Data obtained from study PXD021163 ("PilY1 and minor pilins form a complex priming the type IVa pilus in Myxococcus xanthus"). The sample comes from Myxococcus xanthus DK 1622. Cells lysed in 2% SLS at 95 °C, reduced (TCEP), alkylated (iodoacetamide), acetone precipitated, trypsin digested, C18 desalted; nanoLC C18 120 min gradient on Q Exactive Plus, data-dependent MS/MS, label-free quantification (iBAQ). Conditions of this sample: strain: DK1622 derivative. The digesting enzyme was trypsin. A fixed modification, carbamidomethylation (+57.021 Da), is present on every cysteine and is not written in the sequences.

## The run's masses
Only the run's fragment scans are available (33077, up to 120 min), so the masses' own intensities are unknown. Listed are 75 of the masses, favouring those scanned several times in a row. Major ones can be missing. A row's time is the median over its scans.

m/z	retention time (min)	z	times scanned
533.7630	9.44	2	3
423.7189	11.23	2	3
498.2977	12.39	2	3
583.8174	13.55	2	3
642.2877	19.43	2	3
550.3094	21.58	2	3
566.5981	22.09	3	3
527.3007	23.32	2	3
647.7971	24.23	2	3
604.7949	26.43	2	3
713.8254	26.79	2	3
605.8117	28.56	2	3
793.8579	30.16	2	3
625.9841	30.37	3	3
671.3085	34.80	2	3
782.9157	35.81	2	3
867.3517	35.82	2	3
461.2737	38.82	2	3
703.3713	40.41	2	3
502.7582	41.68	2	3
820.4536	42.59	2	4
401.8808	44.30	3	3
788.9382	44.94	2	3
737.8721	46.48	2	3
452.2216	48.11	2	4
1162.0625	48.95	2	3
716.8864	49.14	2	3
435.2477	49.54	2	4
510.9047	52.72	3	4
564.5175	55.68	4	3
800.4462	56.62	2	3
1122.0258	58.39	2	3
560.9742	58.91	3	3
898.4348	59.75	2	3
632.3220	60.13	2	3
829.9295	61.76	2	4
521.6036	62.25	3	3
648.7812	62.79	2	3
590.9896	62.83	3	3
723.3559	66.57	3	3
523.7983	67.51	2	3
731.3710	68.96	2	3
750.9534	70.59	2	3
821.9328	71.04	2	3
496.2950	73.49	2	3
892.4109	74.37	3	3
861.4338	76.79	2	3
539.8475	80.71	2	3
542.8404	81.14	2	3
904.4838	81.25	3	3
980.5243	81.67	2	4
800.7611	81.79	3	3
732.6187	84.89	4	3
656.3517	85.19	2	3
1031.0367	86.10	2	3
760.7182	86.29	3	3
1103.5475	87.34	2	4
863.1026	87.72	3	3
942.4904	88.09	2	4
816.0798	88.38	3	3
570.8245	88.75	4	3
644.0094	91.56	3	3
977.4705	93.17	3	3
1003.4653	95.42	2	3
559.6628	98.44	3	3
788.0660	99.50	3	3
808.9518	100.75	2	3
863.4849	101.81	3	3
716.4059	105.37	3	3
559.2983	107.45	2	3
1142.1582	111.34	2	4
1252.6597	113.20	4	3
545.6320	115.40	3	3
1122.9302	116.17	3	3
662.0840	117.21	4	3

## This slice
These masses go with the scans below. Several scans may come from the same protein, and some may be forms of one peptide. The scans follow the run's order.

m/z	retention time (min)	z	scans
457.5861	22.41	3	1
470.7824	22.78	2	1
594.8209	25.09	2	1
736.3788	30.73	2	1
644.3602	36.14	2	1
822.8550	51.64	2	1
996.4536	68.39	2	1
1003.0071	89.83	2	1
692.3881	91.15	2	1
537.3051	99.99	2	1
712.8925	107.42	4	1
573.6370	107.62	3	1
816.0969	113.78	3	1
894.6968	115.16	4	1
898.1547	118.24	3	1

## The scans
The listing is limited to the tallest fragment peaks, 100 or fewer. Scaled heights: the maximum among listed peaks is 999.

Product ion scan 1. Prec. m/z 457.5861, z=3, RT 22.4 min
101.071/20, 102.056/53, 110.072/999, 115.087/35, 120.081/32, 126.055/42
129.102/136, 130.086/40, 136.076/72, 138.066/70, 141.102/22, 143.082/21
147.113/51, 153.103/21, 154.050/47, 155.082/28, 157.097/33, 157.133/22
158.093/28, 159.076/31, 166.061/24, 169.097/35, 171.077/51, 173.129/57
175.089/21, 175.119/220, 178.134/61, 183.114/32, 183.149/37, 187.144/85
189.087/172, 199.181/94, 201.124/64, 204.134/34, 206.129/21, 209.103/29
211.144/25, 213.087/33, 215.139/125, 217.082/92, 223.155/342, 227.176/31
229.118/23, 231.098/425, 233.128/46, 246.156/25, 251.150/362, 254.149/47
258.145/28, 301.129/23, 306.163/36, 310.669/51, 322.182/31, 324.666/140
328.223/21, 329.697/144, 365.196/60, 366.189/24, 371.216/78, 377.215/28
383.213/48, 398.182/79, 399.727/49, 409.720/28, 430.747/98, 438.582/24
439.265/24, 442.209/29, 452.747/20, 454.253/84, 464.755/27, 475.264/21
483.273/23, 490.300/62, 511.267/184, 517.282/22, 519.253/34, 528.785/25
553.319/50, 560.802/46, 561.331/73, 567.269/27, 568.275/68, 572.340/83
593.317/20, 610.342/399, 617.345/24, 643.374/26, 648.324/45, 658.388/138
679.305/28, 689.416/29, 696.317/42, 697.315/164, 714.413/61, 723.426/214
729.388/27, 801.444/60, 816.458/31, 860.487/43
Peaks accounted for: 110.07 -> imm H | 129.10 -> internal GV-CO | 136.08 -> imm Y | 157.10 -> internal GV | 158.09 -> y1-NH3 | 175.12 -> y1 | 183.15 -> internal LP-CO | 209.10 -> internal AH | 211.14 -> internal LP | 223.16 -> a2 | 246.16 -> y2 | 251.15 -> b2 | 301.13 -> internal YH | 324.67 -> b5++ | 365.20 -> internal GVAH | 366.19 -> y3-NH3 | 383.21 -> y3 | 398.18 -> internal PYH | 409.72 -> b7++ | 430.75 -> y8++ | 454.25 -> y4 | 483.27 -> a4 | 511.27 -> b4 | 553.32 -> y5 | 560.80 -> y10++ | 593.32 -> y6-NH3 | 610.34 -> y6 | 617.35 -> y11++ | 648.32 -> b5 | 723.43 -> y7 | 860.49 -> y8
Peptide matches:
#1 HLPYHLGVAHAR (0.99)

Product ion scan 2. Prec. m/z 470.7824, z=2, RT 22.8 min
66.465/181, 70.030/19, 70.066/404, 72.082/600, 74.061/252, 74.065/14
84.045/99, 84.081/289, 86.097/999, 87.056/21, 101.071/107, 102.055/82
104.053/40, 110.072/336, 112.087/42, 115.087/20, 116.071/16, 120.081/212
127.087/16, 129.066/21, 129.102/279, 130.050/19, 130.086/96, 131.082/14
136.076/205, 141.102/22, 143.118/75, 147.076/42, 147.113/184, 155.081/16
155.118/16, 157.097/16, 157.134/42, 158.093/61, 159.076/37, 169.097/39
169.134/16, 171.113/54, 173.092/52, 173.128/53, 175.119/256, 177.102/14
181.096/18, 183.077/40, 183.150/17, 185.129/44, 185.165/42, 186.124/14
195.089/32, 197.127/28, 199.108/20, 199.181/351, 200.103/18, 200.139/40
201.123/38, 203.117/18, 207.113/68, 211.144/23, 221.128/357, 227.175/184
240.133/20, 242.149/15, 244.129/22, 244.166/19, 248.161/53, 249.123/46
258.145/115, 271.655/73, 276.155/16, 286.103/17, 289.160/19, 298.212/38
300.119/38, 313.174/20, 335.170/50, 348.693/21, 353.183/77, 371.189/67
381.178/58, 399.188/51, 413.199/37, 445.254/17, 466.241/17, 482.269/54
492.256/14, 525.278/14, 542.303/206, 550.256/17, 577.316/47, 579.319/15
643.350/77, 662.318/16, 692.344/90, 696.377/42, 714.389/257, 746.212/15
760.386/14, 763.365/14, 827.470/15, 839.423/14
Peaks accounted for: 70.07 -> imm P | 74.06 -> imm T | 84.05 -> imm Q-NH3 | 86.10 -> imm L/I | 101.07 -> imm Q | 112.09 -> imm R-NH3 | 158.09 -> y1-NH3 | 175.12 -> y1 | 199.18 -> a2 | 227.18 -> b2 | 240.13 -> internal PAA | 271.66 -> y5++ | 298.21 -> b3 | 313.17 -> y6-H2O++ | 348.69 -> y7-H2O++ | 445.25 -> y4 | 525.28 -> y5-NH3 | 542.30 -> y5 | 643.35 -> y6 | 696.38 -> y7-H2O | 714.39 -> y7 | 827.47 -> y8
Peptide matches:
#1 LLATPAAQR (0.99)

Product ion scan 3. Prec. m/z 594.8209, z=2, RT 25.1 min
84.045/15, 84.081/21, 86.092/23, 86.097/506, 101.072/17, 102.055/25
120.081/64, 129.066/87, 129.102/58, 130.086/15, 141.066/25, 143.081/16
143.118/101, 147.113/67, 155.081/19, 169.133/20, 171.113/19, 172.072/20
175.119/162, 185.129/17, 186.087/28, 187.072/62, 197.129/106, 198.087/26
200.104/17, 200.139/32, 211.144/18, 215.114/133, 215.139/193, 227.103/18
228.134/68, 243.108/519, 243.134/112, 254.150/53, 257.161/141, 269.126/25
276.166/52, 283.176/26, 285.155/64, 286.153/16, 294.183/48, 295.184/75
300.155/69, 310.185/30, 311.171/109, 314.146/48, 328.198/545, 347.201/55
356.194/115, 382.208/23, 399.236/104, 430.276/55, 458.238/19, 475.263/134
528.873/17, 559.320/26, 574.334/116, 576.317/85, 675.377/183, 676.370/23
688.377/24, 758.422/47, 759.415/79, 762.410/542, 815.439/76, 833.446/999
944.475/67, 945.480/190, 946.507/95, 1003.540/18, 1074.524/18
Peaks accounted for: 84.05 -> imm Q-NH3 | 86.10 -> imm L/I | 101.07 -> a2 | 129.07 -> b2 | 143.12 -> internal GI-CO | 171.11 -> internal GI | 172.07 -> internal GGG | 175.12 -> y1 | 185.13 -> internal IA | 186.09 -> b3 | 200.10 -> internal QA | 200.14 -> internal VQ-CO | 215.11 -> a4 | 228.13 -> internal VQ | 243.11 -> b4 | 276.17 -> y2 | 285.16 -> internal GGGI | 328.20 -> a5 | 347.20 -> y3 | 356.19 -> b5 | 458.24 -> y4-NH3 | 475.26 -> y4 | 574.33 -> y5 | 675.38 -> y6 | 762.41 -> y7 | 815.44 -> y8-H2O | 833.45 -> y8
Peptide matches:
#1 AGGGIASTVQATR (0.99)

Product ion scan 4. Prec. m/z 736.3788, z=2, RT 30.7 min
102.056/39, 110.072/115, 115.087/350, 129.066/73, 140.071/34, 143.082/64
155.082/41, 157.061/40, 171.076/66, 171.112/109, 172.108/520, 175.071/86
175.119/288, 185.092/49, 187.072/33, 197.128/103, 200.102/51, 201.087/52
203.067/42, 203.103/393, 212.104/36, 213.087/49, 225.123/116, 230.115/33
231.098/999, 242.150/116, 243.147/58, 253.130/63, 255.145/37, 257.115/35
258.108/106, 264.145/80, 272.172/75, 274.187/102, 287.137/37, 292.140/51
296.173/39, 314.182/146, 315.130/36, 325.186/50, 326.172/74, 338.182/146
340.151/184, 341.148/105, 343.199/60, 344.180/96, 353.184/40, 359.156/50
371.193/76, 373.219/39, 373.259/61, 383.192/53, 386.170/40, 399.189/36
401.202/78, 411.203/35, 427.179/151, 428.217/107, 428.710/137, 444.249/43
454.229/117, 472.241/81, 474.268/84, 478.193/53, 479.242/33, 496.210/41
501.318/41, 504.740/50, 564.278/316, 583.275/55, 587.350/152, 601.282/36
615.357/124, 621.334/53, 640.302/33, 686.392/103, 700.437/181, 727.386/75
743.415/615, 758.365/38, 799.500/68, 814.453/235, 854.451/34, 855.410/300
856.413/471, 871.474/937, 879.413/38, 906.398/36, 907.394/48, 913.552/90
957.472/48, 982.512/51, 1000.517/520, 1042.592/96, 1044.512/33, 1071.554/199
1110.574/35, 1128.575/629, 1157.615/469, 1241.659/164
Peaks accounted for: 102.06 -> imm E | 129.07 -> internal GA | 171.11 -> internal LG | 175.12 -> y1 | 187.07 -> internal EG | 200.10 -> internal AGA | 201.09 -> internal AE | 203.10 -> a2 | 213.09 -> b2-H2O | 231.10 -> b2 | 242.15 -> internal LGA | 258.11 -> internal GAE | 274.19 -> y2 | 315.13 -> internal GAEG | 326.17 -> b3-H2O | 344.18 -> b3 | 371.19 -> internal ELGA | 373.26 -> y3 | 383.19 -> b4-H2O | 401.20 -> b4 | 444.25 -> a5 | 454.23 -> b5-H2O | 472.24 -> b5 | 501.32 -> y4 | 583.28 -> b6-H2O | 601.28 -> b6 | 615.36 -> y5 | 621.33 -> y13++ | 686.39 -> y6 | 743.42 -> y7 | 814.45 -> y8 | 854.45 -> y9-NH3 | 871.47 -> y9 | 982.51 -> y10-H2O | 1000.52 -> y10 | 1071.55 -> y11 | 1110.57 -> y12-H2O | 1128.58 -> y12 | 1241.66 -> y13
Peptide matches:
#1 TELGAEGAGANQVVR (0.99)

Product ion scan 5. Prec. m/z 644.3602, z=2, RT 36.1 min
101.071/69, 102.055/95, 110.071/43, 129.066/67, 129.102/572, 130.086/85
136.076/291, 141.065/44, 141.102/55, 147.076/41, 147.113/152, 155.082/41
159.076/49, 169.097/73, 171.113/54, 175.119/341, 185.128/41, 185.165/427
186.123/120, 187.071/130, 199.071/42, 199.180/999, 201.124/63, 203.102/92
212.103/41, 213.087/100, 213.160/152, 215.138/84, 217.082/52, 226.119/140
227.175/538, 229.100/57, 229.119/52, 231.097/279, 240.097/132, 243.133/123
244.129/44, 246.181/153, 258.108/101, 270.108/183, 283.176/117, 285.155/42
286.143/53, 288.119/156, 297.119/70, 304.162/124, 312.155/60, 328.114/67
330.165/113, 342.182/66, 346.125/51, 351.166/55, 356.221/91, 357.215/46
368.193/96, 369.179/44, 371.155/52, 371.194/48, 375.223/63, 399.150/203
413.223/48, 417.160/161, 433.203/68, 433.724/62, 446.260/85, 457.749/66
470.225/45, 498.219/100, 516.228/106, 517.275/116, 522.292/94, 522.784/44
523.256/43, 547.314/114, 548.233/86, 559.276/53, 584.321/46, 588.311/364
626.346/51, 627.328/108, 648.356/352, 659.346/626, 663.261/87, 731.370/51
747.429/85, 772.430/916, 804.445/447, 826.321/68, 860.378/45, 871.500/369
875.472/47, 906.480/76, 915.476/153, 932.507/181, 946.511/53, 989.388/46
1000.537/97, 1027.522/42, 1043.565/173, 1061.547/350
Peaks accounted for: 101.07 -> imm Q | 102.06 -> imm E | 129.10 -> y1-H2O | 130.09 -> y1-NH3 | 147.11 -> y1 | 199.18 -> a2 | 227.18 -> b2 | 246.18 -> y2 | 285.16 -> internal QGV | 356.22 -> b3 | 357.22 -> y3-H2O | 371.19 -> internal LEQ | 375.22 -> y3 | 446.26 -> y4 | 457.75 -> y9-H2O++ | 547.31 -> y5 | 648.36 -> y6 | 747.43 -> y7 | 804.45 -> y8 | 915.48 -> y9-NH3 | 932.51 -> y9 | 1061.55 -> y10
Peptide matches:
#1 LLEQGVTTAEVK (0.99)

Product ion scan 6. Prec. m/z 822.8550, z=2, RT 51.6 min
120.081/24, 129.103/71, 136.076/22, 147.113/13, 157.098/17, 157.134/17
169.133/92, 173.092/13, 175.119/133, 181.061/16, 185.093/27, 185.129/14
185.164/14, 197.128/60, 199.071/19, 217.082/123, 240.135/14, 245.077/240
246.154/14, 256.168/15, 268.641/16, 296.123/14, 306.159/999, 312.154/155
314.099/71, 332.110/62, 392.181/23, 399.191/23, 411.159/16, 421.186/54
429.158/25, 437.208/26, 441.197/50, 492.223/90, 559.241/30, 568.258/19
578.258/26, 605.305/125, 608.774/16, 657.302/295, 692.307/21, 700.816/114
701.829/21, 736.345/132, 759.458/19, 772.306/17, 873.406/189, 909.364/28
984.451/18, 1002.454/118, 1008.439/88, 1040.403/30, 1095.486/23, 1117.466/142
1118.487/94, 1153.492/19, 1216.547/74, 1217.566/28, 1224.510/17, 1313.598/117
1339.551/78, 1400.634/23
Peaks accounted for: 157.10 -> internal SP-CO | 157.13 -> internal LA-CO | 169.13 -> internal PV-CO | 175.12 -> y1 | 185.09 -> internal SP | 185.13 -> internal LA | 197.13 -> internal PV | 217.08 -> a2 | 245.08 -> b2 | 306.16 -> y2 | 312.15 -> internal PVD | 314.10 -> b3-H2O | 332.11 -> b3 | 399.19 -> internal SPVD | 411.16 -> b4-H2O | 421.19 -> y3 | 429.16 -> b4 | 437.21 -> y7++ | 441.20 -> internal PVDE | 492.22 -> y4 | 559.24 -> y9++ | 578.26 -> internal PVDEH | 605.31 -> y5 | 608.77 -> y10++ | 657.30 -> y11++ | 692.31 -> y12-NH3++ | 700.82 -> y12++ | 736.35 -> y6 | 772.31 -> b7 | 873.41 -> y7 | 909.36 -> b8 | 984.45 -> y8-H2O | 1002.45 -> y8 | 1040.40 -> b9 | 1117.47 -> y9 | 1153.49 -> b10 | 1216.55 -> y10 | 1224.51 -> b11 | 1313.60 -> y11 | 1339.55 -> b12 | 1400.63 -> y12
Peptide matches:
#1 DESPVDEHMLADMR (0.99)

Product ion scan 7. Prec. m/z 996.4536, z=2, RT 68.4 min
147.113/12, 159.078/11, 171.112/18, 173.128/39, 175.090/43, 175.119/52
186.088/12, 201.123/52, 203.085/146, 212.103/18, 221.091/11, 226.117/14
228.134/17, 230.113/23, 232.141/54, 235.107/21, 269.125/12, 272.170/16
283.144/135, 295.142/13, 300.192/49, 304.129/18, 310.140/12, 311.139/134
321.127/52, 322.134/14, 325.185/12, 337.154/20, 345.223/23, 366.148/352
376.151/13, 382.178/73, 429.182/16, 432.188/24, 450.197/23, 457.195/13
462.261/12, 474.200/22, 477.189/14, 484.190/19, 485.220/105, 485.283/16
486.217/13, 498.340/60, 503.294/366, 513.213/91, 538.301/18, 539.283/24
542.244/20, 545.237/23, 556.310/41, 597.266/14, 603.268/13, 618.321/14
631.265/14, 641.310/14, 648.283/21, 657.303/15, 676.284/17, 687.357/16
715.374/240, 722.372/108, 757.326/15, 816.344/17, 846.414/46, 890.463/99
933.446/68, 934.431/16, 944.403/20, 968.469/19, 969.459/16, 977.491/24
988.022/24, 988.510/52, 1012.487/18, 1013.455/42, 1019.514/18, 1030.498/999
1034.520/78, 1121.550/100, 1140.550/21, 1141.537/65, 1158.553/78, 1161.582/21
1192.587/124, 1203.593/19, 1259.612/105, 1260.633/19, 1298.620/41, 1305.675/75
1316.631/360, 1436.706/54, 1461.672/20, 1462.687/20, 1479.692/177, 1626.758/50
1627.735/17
Peaks accounted for: 159.08 -> internal GT | 171.11 -> internal LG | 175.09 -> a2 | 175.12 -> y1 | 203.09 -> b2 | 212.10 -> internal TQ-H2O | 221.09 -> internal YG | 226.12 -> internal QP | 230.11 -> internal TQ | 232.14 -> y2 | 235.11 -> internal AY | 283.14 -> internal YF-CO | 311.14 -> internal YF | 345.22 -> y3 | 366.15 -> b3 | 382.18 -> internal AYF | 450.20 -> internal YGTQ | 474.20 -> internal YFY | 485.22 -> a4 | 485.28 -> y5-H2O | 503.29 -> y5 | 513.21 -> b4 | 545.24 -> internal AYFY | 618.32 -> y6 | 648.28 -> a5 | 676.28 -> b5 | 715.37 -> y7 | 816.34 -> b7-H2O | 846.41 -> y8 | 933.45 -> y9 | 944.40 -> b8-H2O | 1012.49 -> y10-H2O | 1030.50 -> y10 | 1140.55 -> y11-H2O | 1141.54 -> y11-NH3 | 1158.55 -> y11 | 1259.61 -> y12 | 1298.62 -> y13-H2O | 1316.63 -> y13 | 1461.67 -> y14-H2O | 1462.69 -> y14-H2O isotope | 1479.69 -> y14 | 1626.76 -> y15
Peptide matches:
#1 MAYFYGTQPSMPDGTLGR (0.99)
Apparently also in the isolation window: SLVANAMLASGSPAPYDTVK (2+, m/z 996.51): 147.11 -> y1 | 201.12 -> b2 | 300.19 -> b3 | 556.31 -> b6 | 722.37 -> y6 | 890.46 -> y8 | 977.49 -> y9 | 1034.52 -> y10 | 1121.55 -> y11 | 1192.59 -> y12 | 1305.68 -> y13 | 1436.71 -> y14

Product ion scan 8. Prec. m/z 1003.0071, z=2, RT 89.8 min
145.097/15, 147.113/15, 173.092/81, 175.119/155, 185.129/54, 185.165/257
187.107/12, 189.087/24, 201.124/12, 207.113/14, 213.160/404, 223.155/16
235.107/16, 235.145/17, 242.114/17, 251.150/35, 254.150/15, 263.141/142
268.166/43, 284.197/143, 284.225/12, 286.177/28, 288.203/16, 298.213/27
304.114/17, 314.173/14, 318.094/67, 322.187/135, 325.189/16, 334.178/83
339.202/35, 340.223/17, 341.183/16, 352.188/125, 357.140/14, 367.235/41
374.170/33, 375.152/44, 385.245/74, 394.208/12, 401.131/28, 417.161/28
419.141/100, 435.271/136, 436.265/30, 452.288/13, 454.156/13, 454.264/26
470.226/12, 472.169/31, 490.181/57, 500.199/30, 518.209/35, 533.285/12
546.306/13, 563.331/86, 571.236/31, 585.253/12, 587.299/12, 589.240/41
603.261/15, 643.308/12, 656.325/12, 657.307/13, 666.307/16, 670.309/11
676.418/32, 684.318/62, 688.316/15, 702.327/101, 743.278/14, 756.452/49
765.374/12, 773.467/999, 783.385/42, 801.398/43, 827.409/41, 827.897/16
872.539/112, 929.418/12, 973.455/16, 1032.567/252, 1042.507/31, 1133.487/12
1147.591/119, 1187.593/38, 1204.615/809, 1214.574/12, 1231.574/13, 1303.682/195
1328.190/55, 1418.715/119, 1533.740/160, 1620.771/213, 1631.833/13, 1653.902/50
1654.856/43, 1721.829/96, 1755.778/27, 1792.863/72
Peaks accounted for: 145.10 -> internal AT-CO | 173.09 -> internal AT | 175.12 -> y1 | 185.13 -> internal LA | 185.17 -> a2 | 189.09 -> internal TS | 213.16 -> b2 | 268.17 -> internal LAT-H2O | 284.20 -> b3 | 286.18 -> internal LAT | 304.11 -> internal TSD | 318.09 -> internal SDD | 322.19 -> y2 | 339.20 -> internal PLQ | 367.24 -> b4-H2O | 375.15 -> internal ATSD | 385.25 -> b4 | 417.16 -> internal SDDV | 419.14 -> internal TSDD | 435.27 -> y3 | 452.29 -> internal PLQL | 454.26 -> b5-H2O | 546.31 -> y4-NH3 | 563.33 -> y4 | 587.30 -> b6 | 676.42 -> y5 | 684.32 -> b7-H2O | 702.33 -> b7 | 773.47 -> y6 | 783.39 -> b8-H2O | 801.40 -> b8 | 872.54 -> y7 | 973.46 -> b10 | 1032.57 -> y8 | 1133.49 -> b11 | 1147.59 -> y9 | 1187.59 -> y10-NH3 | 1204.62 -> y10 | 1303.68 -> y11 | 1418.72 -> y12 | 1533.74 -> y13 | 1620.77 -> y14 | 1721.83 -> y15 | 1792.86 -> y16
Peptide matches:
#1 VLATSDDVGDCVPLQLFR (0.99)

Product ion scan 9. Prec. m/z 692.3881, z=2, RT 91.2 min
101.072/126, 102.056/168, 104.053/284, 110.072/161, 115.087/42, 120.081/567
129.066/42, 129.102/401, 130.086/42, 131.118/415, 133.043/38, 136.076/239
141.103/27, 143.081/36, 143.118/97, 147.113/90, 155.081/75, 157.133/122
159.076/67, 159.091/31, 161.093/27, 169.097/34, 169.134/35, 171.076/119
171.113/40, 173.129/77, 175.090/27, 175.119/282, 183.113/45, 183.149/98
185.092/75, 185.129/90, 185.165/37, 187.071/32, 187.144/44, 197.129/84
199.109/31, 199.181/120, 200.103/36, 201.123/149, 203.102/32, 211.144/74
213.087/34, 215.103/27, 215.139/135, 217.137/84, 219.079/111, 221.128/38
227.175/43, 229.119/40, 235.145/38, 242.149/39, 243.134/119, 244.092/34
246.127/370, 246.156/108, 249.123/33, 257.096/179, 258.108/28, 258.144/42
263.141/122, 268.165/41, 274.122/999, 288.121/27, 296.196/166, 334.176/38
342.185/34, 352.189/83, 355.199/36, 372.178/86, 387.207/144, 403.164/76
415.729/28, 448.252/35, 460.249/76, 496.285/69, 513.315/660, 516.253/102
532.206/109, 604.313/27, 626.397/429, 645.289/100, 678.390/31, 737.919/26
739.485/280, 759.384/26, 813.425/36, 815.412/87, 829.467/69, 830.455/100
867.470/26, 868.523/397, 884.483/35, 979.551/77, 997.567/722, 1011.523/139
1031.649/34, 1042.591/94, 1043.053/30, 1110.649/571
Peaks accounted for: 102.06 -> imm E | 133.04 -> imm C(cam) | 141.10 -> internal PA-CO | 143.12 -> internal AV-CO | 169.10 -> internal PA | 171.11 -> internal AV | 175.12 -> y1 | 183.15 -> internal LP-CO | 199.18 -> internal IL-CO | 211.14 -> internal LP | 215.14 -> internal IE-CO | 227.18 -> internal IL | 242.15 -> internal AVA | 243.13 -> internal IE | 246.13 -> a2 | 246.16 -> y2 | 268.17 -> internal PAV | 274.12 -> b2 | 372.18 -> internal IEE | 387.21 -> b3 | 403.16 -> internal CIE | 496.29 -> y5-NH3 | 513.32 -> y5 | 516.25 -> b4 | 532.21 -> internal CIEE | 626.40 -> y6 | 645.29 -> b5 | 739.49 -> y7 | 868.52 -> y8 | 979.55 -> y9-H2O | 997.57 -> y9 | 1110.65 -> y10
Peptide matches:
#1 LCIEEILPAVAR (0.99)

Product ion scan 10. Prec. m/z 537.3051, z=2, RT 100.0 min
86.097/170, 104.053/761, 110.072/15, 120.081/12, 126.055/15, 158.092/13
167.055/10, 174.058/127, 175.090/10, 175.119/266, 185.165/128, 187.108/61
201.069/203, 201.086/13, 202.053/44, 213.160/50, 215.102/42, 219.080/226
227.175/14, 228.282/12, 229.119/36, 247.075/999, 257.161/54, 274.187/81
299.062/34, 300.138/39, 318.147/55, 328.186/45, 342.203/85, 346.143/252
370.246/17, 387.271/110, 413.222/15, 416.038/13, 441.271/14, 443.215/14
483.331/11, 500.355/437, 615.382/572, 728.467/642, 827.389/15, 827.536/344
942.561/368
Peaks accounted for: 86.10 -> imm L/I | 104.05 -> imm M | 158.09 -> y1-NH3 | 175.12 -> y1 | 185.17 -> internal VL-CO | 187.11 -> internal DV-CO | 213.16 -> internal VL | 215.10 -> internal DV | 219.08 -> a2 | 227.18 -> internal LL | 229.12 -> internal LD | 247.08 -> b2 | 257.16 -> y2-NH3 | 274.19 -> y2 | 318.15 -> a3 | 328.19 -> internal DVL | 342.20 -> internal LDL | 346.14 -> b3 | 370.25 -> y3-NH3 | 387.27 -> y3 | 441.27 -> internal VLDL | 443.22 -> internal DVLD | 483.33 -> y4-NH3 | 500.36 -> y4 | 615.38 -> y5 | 728.47 -> y6 | 827.54 -> y7 | 942.56 -> y8
Peptide matches:
#1 MDVLDLLVR (0.99)

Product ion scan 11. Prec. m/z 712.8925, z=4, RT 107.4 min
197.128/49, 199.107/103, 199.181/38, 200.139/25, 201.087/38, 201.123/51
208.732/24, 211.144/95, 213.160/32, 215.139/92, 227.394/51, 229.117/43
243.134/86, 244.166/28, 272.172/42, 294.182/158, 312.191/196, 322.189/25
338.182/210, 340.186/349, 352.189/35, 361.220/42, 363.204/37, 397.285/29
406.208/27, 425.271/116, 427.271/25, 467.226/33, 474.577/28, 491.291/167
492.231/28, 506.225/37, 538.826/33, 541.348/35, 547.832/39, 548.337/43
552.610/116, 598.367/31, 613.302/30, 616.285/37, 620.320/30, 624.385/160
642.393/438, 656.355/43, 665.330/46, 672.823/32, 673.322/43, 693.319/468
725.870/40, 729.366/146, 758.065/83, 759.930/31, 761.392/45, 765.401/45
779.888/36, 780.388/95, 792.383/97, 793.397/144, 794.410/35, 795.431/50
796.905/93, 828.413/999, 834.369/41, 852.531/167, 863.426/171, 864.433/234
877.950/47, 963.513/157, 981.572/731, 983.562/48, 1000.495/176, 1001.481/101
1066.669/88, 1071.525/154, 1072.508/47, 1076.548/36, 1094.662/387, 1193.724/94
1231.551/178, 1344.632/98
Peaks accounted for: 197.13 -> internal VP | 199.11 -> internal TP | 211.14 -> internal PL | 213.16 -> internal LV | 215.14 -> internal TL | 243.13 -> internal LE | 294.18 -> internal LTP-H2O | 312.19 -> internal LTP | 338.18 -> y2 | 340.19 -> internal PLE | 361.22 -> b7-H2O++ | 467.23 -> y3 | 491.29 -> b9++ | 492.23 -> y8-NH3++ | 538.83 -> b10-H2O++ | 541.35 -> b5 | 547.83 -> b10++ | 548.34 -> b10++ isotope | 552.61 -> y14+++ | 616.29 -> y10++ | 624.39 -> b6-H2O | 642.39 -> b6 | 672.82 -> y11++ | 673.32 -> y11++ isotope | 693.32 -> y5 | 729.37 -> y12++ | 779.89 -> y13++ | 792.38 -> y6 | 828.41 -> y14++ | 852.53 -> b8 | 863.43 -> y7 | 877.95 -> y15++ | 981.57 -> b9 | 1000.50 -> y8 | 1066.67 -> a10 | 1071.53 -> y9 | 1094.66 -> b10 | 1193.72 -> b11 | 1231.55 -> y10 | 1344.63 -> y11
Peptide matches:
#1 RLGTLTPLELVPTLLCAHAVPEEYR (0.99)

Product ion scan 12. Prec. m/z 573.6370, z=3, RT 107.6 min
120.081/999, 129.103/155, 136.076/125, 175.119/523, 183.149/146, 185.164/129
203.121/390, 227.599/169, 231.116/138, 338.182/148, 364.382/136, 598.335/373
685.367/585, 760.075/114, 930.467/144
Peaks accounted for: 120.08 -> imm F | 136.08 -> imm Y | 175.12 -> y1 | 203.12 -> a2 | 231.12 -> b2 | 338.18 -> y2 | 598.34 -> y4 | 685.37 -> y5 | 930.47 -> y8
Peptide matches:
#1 MVLQGIFSSASFLYR (0.90)

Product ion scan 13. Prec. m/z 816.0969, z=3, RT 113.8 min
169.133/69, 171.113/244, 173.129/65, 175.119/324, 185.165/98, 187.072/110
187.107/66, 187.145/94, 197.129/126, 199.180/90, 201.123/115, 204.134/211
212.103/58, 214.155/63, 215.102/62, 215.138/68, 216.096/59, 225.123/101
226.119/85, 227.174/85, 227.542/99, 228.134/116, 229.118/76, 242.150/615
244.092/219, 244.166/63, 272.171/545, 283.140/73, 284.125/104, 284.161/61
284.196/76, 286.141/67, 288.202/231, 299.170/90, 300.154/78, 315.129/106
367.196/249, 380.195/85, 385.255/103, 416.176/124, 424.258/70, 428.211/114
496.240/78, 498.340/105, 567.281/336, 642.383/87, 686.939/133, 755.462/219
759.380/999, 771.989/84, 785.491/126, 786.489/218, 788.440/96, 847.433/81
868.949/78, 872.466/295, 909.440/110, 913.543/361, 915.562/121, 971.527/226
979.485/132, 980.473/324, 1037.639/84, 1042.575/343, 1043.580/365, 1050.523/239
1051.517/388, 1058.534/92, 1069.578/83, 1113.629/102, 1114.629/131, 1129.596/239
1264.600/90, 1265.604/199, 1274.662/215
Peaks accounted for: 187.11 -> y2-NH3 | 204.13 -> y2 | 214.16 -> a2 | 225.12 -> b2-NH3 | 242.15 -> b2 | 286.14 -> internal DVA | 299.17 -> internal NLA | 300.15 -> internal LAD | 315.13 -> internal ADQ | 367.20 -> y3 | 424.26 -> b4-H2O | 428.21 -> internal LADQ | 496.24 -> y4 | 567.28 -> y5 | 642.38 -> b6 | 755.46 -> b7 | 979.49 -> y9 | 1050.52 -> y10 | 1069.58 -> b10 | 1264.60 -> y12
Peptide matches:
#1 LQVTSLLADQIDVAANNLAEYGK (0.99)
Apparently also in the isolation window: FHMPFVQLGLCAEGASSLLIPR (3+, m/z 815.09): 175.12 -> y1 | 272.17 -> y2 | 385.26 -> y3 | 416.18 -> b3 | 498.34 -> y4 | 785.49 -> y7 | 913.54 -> y9 | 1113.63 -> y11

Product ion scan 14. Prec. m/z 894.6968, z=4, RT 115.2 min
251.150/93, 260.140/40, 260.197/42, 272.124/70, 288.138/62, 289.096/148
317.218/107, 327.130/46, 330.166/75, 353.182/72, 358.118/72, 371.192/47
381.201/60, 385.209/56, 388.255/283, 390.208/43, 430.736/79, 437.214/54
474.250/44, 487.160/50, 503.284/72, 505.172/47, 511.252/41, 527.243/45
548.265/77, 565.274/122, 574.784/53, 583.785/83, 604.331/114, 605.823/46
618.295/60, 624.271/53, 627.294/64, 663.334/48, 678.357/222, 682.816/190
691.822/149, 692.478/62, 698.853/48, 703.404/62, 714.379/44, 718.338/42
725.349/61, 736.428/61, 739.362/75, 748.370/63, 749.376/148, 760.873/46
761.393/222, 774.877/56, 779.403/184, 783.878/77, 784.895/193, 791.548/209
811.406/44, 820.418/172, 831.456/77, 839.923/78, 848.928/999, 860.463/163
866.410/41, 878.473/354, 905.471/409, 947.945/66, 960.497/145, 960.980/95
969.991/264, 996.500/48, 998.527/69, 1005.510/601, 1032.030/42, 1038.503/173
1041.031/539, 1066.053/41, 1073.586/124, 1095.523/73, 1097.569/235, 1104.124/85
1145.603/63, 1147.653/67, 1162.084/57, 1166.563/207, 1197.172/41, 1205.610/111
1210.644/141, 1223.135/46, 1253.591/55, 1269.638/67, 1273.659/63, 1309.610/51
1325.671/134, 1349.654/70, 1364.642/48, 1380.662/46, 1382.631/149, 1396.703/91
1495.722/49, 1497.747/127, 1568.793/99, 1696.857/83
Peaks accounted for: 251.15 -> b2 | 260.20 -> y2 | 272.12 -> internal AAE | 289.10 -> internal CGA | 317.22 -> y3 | 330.17 -> internal SEL | 353.18 -> internal LEQ-H2O | 371.19 -> internal LEQ | 381.20 -> b7-H2O++ | 385.21 -> internal ELAA | 388.26 -> y4 | 390.21 -> b7++ | 430.74 -> b8-H2O++ | 437.21 -> b4 | 503.28 -> y5 | 548.27 -> b10++ | 565.27 -> b5 | 574.78 -> b11-H2O++ | 583.79 -> b11++ | 604.33 -> y6 | 605.82 -> y11++ | 618.30 -> b12-H2O++ | 627.29 -> b12++ | 663.33 -> y12++ | 678.36 -> b6 | 682.82 -> b13-H2O++ | 691.82 -> b13++ | 698.85 -> y13++ | 703.40 -> y7 | 739.36 -> b14-H2O++ | 748.37 -> b14++ | 749.38 -> y14++ | 761.39 -> b7-H2O | 774.88 -> b15-H2O++ | 779.40 -> b7 | 783.88 -> b15++ | 784.90 -> y15++ | 811.41 -> y16-H2O++ | 820.42 -> y16++ | 831.46 -> y8 | 839.92 -> y17-H2O++ | 848.93 -> y17++ | 860.46 -> b8-H2O | 878.47 -> b8 | 905.47 -> y18++ | 960.50 -> y9 | 960.98 -> y19-H2O++ | 969.99 -> y19++ | 996.50 -> y20-H2O++ | 1005.51 -> y20++ | 1032.03 -> y21-H2O++ | 1038.50 -> b9 | 1041.03 -> y21++ | 1073.59 -> y10 | 1095.52 -> b10 | 1097.57 -> y22++ | 1162.08 -> y23++ | 1166.56 -> b11 | 1205.61 -> y24++ | 1210.64 -> y11 | 1253.59 -> b12 | 1269.64 -> y26++ | 1325.67 -> y12 | 1349.65 -> y27++ | 1364.64 -> b13-H2O | 1382.63 -> b13 | 1396.70 -> y13 | 1495.72 -> b14 | 1497.75 -> y14 | 1568.79 -> y15 | 1696.86 -> y17
Peptide matches:
#1 LHADQLTVCGASELAAELGAATADHLEQVTDAGLK (0.99)

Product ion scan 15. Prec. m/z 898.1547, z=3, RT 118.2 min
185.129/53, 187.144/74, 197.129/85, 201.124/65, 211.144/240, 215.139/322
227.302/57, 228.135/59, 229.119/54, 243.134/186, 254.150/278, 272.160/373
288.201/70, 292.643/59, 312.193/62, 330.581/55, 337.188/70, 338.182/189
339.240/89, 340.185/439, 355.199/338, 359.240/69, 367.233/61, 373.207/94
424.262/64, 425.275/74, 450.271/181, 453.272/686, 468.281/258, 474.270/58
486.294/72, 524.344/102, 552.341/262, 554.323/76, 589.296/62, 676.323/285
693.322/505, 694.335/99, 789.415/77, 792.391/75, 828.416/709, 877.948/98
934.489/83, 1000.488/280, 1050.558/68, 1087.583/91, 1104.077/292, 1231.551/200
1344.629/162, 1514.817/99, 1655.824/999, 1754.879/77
Against scan 11, the neutral mass is about 156.10 Da lighter. The peaks in common include scan 11's y2, y5, y6, y8, y10, y11, y14++ and y15++. Moved by the same mass: that scan's b6 to 486.29 (b5 here).
Peaks accounted for: 187.14 -> internal TL-CO | 197.13 -> internal VP | 211.14 -> internal PL | 215.14 -> internal TL | 243.13 -> internal LE | 254.15 -> b3-H2O | 272.16 -> b3 | 312.19 -> internal LTP | 338.18 -> y2 | 340.19 -> internal PLE | 367.23 -> b4-H2O | 373.21 -> internal GTLT | 425.28 -> internal LTPL | 453.27 -> internal PLEL | 468.28 -> b5-H2O | 486.29 -> b5 | 552.34 -> internal PLELV | 693.32 -> y5 | 792.39 -> y6 | 828.42 -> y14++ | 877.95 -> y15++ | 934.49 -> y16++ | 1000.49 -> y8 | 1104.08 -> y19++ | 1231.55 -> y10 | 1344.63 -> y11 | 1655.82 -> y14 | 1754.88 -> y15
Peptide matches:
#1 LGTLTPLELVPTLLCAHAVPEEYR (0.90)

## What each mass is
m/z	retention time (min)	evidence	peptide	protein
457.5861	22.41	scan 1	HLPYHLGVAHAR	hutI
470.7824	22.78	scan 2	LLATPAAQR	Uncharacterized protein (Q1D142)
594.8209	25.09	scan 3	AGGGIASTVQATR	hutI
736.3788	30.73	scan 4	TELGAEGAGANQVVR	Uncharacterized protein (Q1D142)
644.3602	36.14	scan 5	LLEQGVTTAEVK	hutI
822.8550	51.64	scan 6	DESPVDEHMLADMR	Uncharacterized protein (Q1D142)
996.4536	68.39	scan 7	MAYFYGTQPSMPDGTLGR	Uncharacterized protein (Q1D142)
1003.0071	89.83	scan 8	VLATSDDVGDCVPLQLFR	Uncharacterized protein (Q1D142)
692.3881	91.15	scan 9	LCIEEILPAVAR	hutI
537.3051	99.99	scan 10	MDVLDLLVR	hutI
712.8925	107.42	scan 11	RLGTLTPLELVPTLLCAHAVPEEYR	hutI
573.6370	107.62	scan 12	MVLQGIFSSASFLYR	Uncharacterized protein (Q1D142)
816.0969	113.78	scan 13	LQVTSLLADQIDVAANNLAEYGK	Uncharacterized protein (Q1D142)
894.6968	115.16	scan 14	LHADQLTVCGASELAAELGAATADHLEQVTDAGLK	hutI
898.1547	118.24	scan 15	LGTLTPLELVPTLLCAHAVPEEYR	hutI

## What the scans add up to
- Scans 1, 3, 5, 9, 10, 11, 14 and 15: 8 peptides of Imidazolonepropionase (hutI, Q1D4A5). These scans cover residues 1-9, 108-120, 138-149, 168-192, 201-212, 249-283 and 392-403 of its 421 residues.
- Scans 2, 4, 6, 7, 8, 12 and 13: 7 peptides of Uncharacterized protein (MXAN_5488, Q1D142). These scans cover residues 113-135, 197-226, 271-279, 349-366, 499-516 and 522-535 of its 568 residues.